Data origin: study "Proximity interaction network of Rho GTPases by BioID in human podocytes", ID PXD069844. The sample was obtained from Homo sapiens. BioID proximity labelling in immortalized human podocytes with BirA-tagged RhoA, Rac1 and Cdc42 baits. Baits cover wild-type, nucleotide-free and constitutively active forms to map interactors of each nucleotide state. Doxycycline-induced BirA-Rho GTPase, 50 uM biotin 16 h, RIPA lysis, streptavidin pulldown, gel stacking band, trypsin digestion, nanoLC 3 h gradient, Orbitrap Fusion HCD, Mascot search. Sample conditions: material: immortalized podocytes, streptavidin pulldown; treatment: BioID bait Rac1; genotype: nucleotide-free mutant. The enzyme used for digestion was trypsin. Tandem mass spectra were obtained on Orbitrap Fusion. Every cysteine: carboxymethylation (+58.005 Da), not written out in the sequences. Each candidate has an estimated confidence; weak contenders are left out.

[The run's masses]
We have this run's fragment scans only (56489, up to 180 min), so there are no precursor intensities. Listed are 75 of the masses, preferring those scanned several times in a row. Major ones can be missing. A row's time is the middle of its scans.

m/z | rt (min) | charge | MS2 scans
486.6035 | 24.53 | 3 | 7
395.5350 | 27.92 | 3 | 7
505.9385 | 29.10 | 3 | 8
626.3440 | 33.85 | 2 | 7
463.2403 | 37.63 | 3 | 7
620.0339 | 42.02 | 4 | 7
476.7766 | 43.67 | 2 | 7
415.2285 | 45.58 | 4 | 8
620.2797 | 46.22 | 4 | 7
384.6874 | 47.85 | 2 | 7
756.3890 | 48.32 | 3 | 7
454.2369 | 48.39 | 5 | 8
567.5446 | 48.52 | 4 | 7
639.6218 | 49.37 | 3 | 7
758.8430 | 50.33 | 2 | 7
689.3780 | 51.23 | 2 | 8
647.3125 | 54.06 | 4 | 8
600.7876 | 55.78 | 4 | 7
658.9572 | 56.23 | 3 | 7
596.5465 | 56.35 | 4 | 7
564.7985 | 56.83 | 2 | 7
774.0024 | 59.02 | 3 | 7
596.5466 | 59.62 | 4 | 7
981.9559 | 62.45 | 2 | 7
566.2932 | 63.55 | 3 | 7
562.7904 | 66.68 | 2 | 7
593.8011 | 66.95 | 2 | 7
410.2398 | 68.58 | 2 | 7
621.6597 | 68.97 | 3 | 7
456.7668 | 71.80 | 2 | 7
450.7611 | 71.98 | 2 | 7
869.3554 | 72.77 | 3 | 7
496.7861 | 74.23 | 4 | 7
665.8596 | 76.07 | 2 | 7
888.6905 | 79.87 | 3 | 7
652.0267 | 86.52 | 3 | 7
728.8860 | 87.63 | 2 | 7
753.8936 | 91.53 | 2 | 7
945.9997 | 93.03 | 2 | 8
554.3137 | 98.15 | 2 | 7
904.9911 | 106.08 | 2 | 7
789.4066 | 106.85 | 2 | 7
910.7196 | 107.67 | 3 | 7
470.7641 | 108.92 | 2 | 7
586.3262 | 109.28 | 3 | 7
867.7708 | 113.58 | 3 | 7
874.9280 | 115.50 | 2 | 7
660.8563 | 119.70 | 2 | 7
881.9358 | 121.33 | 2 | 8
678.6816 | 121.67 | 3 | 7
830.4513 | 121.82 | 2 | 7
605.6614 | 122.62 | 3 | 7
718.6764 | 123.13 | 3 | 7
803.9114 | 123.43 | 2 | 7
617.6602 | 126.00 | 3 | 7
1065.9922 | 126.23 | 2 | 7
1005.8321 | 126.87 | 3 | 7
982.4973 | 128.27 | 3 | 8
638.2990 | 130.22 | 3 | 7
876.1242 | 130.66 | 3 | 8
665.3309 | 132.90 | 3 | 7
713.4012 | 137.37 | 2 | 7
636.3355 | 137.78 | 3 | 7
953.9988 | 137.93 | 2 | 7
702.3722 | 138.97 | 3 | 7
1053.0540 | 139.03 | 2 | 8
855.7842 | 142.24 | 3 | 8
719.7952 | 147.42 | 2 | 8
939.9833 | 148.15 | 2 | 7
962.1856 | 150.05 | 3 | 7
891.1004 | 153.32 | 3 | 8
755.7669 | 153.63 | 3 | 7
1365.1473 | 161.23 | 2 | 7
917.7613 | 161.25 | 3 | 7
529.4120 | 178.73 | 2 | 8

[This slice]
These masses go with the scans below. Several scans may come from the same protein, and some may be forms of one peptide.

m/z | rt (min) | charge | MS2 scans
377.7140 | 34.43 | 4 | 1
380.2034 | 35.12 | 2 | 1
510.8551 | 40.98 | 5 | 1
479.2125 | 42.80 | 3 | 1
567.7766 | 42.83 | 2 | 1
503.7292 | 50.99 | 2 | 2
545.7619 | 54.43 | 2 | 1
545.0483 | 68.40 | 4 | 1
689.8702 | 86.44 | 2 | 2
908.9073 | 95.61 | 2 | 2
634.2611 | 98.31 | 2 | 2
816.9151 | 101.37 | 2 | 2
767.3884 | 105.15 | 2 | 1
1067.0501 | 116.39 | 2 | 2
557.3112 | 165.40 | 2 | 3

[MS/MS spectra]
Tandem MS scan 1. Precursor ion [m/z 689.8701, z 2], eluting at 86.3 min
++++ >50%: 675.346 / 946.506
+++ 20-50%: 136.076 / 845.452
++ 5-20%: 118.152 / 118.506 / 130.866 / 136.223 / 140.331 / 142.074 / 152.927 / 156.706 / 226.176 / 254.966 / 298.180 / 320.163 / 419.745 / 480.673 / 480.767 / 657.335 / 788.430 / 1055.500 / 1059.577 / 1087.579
Peptide call: VGYLTGLPTTNSR [0.90]
Explained peaks:
136.076  imm. Y
320.163  b3
657.335  y6-H2O
675.346  y6
788.430  y7
845.452  y8
946.506  y9
1059.577  y10

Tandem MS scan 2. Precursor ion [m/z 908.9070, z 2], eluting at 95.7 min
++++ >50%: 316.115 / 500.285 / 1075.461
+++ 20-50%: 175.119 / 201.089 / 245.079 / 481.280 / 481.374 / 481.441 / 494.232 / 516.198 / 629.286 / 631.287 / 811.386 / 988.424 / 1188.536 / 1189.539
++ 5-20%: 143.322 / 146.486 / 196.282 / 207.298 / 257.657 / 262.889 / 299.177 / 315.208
Peptide call: AEDEALLSEEDDPIDR [0.99]
Explained peaks:
175.119  y1
201.089  b2
245.079  internal ED
316.115  b3
500.285  y4
516.198  b5
629.286  b6
811.386  b8-H2O
988.424  y8
1075.461  y9
1188.536  y10
1189.539  y10+i

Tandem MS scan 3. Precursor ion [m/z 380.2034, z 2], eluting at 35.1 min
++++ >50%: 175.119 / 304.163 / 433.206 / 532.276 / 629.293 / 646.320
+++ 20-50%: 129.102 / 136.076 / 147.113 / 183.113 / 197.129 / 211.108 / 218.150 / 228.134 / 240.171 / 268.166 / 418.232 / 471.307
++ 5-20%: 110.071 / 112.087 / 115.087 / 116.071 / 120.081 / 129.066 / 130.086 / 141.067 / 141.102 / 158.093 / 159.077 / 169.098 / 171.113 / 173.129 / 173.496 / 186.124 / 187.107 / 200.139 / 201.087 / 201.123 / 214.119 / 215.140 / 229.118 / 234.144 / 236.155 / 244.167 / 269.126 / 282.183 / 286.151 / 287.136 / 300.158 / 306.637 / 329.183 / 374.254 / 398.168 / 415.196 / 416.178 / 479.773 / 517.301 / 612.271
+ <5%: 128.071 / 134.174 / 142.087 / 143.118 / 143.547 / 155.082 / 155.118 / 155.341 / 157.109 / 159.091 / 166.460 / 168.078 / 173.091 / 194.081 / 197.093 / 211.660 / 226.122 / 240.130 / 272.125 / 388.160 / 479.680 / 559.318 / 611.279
Peptide call: IGGVT(fo)ER [0.90]
Explained peaks:
112.087  imm. R-NH3
143.118  a2
157.109  y1-H2O
158.093  y1-NH3
171.113  b2
175.119  y1
200.139  a3
201.123  internal VT(fo)-CO
211.108  internal VT(fo)-H2O
214.119  internal GGV
228.134  b3
229.118  internal VT(fo)
286.151  y2-H2O
287.136  y2-NH3
304.163  y2
415.196  y3-H2O
416.178  y3-NH3
433.206  y3
532.276  y4
629.293  y6-NH3
646.320  y6

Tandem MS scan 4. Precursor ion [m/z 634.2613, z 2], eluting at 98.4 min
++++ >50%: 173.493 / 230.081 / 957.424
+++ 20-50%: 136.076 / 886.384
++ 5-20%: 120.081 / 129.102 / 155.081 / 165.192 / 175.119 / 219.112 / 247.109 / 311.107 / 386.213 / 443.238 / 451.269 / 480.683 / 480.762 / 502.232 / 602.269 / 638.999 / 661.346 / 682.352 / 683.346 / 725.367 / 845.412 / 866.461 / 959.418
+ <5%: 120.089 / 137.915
Peptide call: YM(ox)ACCLLYR [0.99]
Explained peaks:
136.076  imm. Y
175.119  y1
247.109  b2-CH4SO
311.107  b2
451.269  y3
602.269  prec-CH4SO²⁺
725.367  y5
886.384  y6
957.424  y7

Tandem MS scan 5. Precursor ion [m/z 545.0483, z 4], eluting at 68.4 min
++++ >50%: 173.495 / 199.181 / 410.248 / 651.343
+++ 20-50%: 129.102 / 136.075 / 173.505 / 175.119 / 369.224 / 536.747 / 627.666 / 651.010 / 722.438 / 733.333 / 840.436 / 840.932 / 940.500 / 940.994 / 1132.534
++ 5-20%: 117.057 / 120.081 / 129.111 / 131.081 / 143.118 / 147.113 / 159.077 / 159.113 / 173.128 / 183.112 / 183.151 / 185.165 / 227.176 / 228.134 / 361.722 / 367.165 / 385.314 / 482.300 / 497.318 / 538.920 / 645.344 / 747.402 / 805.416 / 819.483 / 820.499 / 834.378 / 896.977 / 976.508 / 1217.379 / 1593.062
Peptide call: IIASLADRPYEEPPQKPPR [0.99]
Explained peaks:
131.081  internal AS-CO
136.075  imm. Y
159.077  internal AS
175.119  y1
199.181  a2
227.176  b2
361.722  y6²⁺
369.224  y3
410.248  y7²⁺
497.318  y4
651.010  y17³⁺
651.343  y17³⁺+i
722.438  y6
747.402  y12²⁺
819.483  y7
840.436  y14²⁺
840.932  b15²⁺
896.977  y15²⁺
940.500  y16²⁺
940.994  y16²⁺+i

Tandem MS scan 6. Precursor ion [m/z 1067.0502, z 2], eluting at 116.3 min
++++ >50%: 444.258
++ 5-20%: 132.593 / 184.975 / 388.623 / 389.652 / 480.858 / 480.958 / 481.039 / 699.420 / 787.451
Peptide call: YNSTAGIGDLNQLSAAIPATR [0.60]
Explained peaks:
444.258  y4
699.420  y7

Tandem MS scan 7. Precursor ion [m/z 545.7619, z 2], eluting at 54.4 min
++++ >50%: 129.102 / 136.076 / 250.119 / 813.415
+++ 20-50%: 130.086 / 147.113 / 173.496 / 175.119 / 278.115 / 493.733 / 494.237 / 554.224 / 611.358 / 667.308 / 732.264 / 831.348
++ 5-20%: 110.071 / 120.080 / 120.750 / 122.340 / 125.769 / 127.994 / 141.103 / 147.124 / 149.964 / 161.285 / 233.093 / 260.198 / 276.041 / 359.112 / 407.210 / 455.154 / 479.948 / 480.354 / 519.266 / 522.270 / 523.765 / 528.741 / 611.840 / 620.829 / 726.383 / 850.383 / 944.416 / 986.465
Peptide call: NYSDHDVIK [0.99]
Explained peaks:
110.071  imm. H
129.102  y1-H2O
130.086  y1-NH3
136.076  imm. Y
147.113  y1
250.119  a2
260.198  y2
278.115  b2
407.210  y7²⁺
455.154  internal SDHD
611.358  y5
726.383  y6
732.264  b6
813.415  y7
944.416  b8

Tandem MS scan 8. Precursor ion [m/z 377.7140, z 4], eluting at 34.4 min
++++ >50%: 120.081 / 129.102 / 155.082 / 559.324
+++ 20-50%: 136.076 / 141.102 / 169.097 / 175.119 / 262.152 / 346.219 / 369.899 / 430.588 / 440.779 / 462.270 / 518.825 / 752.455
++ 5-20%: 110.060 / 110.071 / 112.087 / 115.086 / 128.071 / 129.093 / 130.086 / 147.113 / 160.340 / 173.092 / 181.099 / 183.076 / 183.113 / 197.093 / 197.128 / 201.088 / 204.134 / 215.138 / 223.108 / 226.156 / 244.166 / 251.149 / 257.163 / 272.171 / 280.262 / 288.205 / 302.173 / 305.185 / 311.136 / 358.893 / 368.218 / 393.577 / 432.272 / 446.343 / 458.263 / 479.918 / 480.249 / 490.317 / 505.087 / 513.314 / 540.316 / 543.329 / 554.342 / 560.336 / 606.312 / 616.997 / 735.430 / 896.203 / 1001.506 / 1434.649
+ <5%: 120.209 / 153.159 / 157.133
Peptide call: EAEAAGVKPAGVRPR [0.99]
Explained peaks:
112.087  imm. R-NH3
173.092  a2
175.119  y1
183.076  b2-H2O
201.088  b2
272.171  y2
346.219  y10³⁺
368.218  y7-NH3²⁺
369.899  y11³⁺
393.577  y12³⁺
440.779  y8²⁺
490.317  y9²⁺
518.825  y10²⁺
554.342  y11²⁺
735.430  y7-NH3
752.455  y7

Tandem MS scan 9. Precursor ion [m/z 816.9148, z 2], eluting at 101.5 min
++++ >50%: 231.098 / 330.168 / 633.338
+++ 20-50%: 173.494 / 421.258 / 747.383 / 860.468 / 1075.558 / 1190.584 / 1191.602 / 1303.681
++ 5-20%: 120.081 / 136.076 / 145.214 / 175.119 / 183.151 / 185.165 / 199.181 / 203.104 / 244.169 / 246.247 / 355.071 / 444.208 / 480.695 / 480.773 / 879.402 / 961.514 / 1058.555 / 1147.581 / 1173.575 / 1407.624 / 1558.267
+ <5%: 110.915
Peptide call: TEVIDNTLNPDFVR [0.99]
Explained peaks:
120.081  imm. F
175.119  y1
203.104  a2
231.098  b2
330.168  b3
421.258  y3
444.208  internal IDNT
633.338  y5
747.383  y6
860.468  y7
961.514  y8
1075.558  y9
1190.584  y10
1303.681  y11

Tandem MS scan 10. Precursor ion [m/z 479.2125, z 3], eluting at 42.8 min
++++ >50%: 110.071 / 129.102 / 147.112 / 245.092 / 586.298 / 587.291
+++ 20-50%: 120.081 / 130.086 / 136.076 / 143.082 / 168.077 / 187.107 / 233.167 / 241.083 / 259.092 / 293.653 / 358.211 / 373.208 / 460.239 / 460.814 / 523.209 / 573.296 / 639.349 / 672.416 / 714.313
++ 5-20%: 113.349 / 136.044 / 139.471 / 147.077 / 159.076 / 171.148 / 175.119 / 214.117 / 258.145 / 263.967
Peptide call: no reliable match

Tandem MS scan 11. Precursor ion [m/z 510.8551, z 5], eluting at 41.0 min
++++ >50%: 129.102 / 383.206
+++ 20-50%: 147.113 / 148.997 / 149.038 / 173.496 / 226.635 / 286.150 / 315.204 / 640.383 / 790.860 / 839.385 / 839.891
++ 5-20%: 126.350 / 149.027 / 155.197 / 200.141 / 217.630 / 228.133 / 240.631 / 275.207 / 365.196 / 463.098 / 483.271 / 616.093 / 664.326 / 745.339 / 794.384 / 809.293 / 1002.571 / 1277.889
Peptide call: ERPPPPAKPPPDEEEEDHIDKK [0.90]
Explained peaks:
129.102  y1-H2O
147.113  y1
240.631  b4²⁺
275.207  y2
286.150  b2
365.196  b3-H2O
383.206  b3
640.383  y5
790.860  y13²⁺
839.385  y14²⁺
839.891  y14²⁺+i

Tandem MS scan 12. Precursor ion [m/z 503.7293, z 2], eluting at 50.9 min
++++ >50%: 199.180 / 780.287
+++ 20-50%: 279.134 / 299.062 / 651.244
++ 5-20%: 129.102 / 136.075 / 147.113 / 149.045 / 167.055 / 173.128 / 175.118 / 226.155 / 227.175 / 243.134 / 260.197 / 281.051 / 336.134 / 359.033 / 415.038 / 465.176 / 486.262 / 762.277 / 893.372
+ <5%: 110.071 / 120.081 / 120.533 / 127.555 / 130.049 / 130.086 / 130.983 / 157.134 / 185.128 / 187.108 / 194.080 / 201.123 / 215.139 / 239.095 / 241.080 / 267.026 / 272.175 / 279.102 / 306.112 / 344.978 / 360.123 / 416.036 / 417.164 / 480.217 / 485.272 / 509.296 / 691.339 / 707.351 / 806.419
Peptide call: LLEGEECR [0.99]
Explained peaks:
175.118  y1
199.180  a2
215.139  internal LE-CO
227.175  b2
243.134  internal LE
336.134  y2
465.176  y3
651.244  y5
762.277  y6-H2O
780.287  y6
893.372  y7

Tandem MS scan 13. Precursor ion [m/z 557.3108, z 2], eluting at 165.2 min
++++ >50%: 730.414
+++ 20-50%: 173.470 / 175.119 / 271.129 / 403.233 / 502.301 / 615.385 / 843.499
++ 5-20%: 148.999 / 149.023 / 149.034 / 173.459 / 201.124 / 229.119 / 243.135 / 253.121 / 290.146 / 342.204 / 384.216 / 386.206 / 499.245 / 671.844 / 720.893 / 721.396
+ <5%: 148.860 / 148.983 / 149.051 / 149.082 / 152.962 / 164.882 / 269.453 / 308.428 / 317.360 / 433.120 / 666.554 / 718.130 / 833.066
Peptide call: (fo)-EIIDLVLDR [0.90]
Explained peaks:
175.119  y1
201.124  internal ID-CO
229.119  internal ID
243.135  a2
253.121  b2-H2O
271.129  b2
290.146  y2
342.204  internal IID
384.216  b3
386.206  y3-NH3
403.233  y3
499.245  b4
502.301  y4
615.385  y5
730.414  y6
843.499  y7

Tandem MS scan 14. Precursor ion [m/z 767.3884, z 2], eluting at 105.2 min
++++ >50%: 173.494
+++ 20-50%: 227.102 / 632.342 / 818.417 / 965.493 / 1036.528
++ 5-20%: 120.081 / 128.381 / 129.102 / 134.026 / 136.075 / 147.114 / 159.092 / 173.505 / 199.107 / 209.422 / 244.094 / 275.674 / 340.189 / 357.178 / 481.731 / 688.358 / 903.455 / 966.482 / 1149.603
Peptide call: GTPEIAFWGSNAGVK [0.99]
Explained peaks:
120.081  imm. F
129.102  y1-H2O
147.114  y1
159.092  imm. W
199.107  internal TP
227.102  internal PE
340.189  internal PEI
632.342  y7
688.358  y13²⁺
818.417  y8
965.493  y9
1036.528  y10
1149.603  y11

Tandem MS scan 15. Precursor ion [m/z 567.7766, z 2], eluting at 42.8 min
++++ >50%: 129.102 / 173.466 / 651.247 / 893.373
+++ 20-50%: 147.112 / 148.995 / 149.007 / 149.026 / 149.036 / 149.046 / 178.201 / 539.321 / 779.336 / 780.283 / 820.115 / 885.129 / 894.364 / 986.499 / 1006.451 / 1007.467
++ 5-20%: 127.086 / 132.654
Against scan 12, this peptide measures about 128.09 Da heavier. The peaks in common include that scan's y5, y6 and y7.
Peptide call: KLLEGEECR [0.99]
Explained peaks:
651.247  y5
780.283  y6
893.373  y7
1006.451  y8

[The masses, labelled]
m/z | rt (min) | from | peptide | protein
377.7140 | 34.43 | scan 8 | EAEAAGVKPAGVRPR | ANKS1A
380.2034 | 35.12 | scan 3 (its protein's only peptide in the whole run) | IGGVT(fo)ER | FH (rests on one peptide)
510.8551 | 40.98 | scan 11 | ERPPPPAKPPPDEEEEDHIDKK | ANKS1A
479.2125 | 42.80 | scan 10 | unassigned | -
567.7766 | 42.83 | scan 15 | KLLEGEECR | KRT2 (or a close relative), a contaminant
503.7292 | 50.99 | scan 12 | LLEGEECR | KRT2 (or a close relative), a contaminant
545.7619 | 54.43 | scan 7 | NYSDHDVIK | AP2M1
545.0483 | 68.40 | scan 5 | IIASLADRPYEEPPQKPPR | ANKS1A
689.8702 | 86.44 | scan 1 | VGYLTGLPTTNSR | ANKS1A
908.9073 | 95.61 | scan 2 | AEDEALLSEEDDPIDR | NOTCH2
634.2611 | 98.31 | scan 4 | YM(ox)ACCLLYR | TUBA1A (or a close relative)
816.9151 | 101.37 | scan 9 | TEVIDNTLNPDFVR | CPNE8 (or a close relative)
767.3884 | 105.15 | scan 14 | GTPEIAFWGSNAGVK | PSD3
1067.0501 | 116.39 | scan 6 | YNSTAGIGDLNQLSAAIPATR (uncertain) | CPNE8, if the peptide is right
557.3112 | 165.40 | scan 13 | (fo)-EIIDLVLDR | TUBA1A (or a close relative)

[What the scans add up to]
- Scans 1, 5, 8 and 11: 4 peptides of Ankyrin repeat and SAM domain-containing protein 1A (ANKS1A, Q92625). These scans cover residues 390-426, 566-578 and 825-843 of its 1134 residues.
- Scans 4 and 13: 2 peptides of Tubulin alpha-1A chain (TUBA1A, Q71U36). These scans cover residues 113-121 and 312-320 of its 451 residues. Each could also come from a close relative.
- Scans 12 and 15: 2 peptides of Keratin, type II cytoskeletal 2 epidermal (KRT2, P35908), a common contaminant. These scans cover residues 482-490 of its 639 residues. Each could also come from a close relative.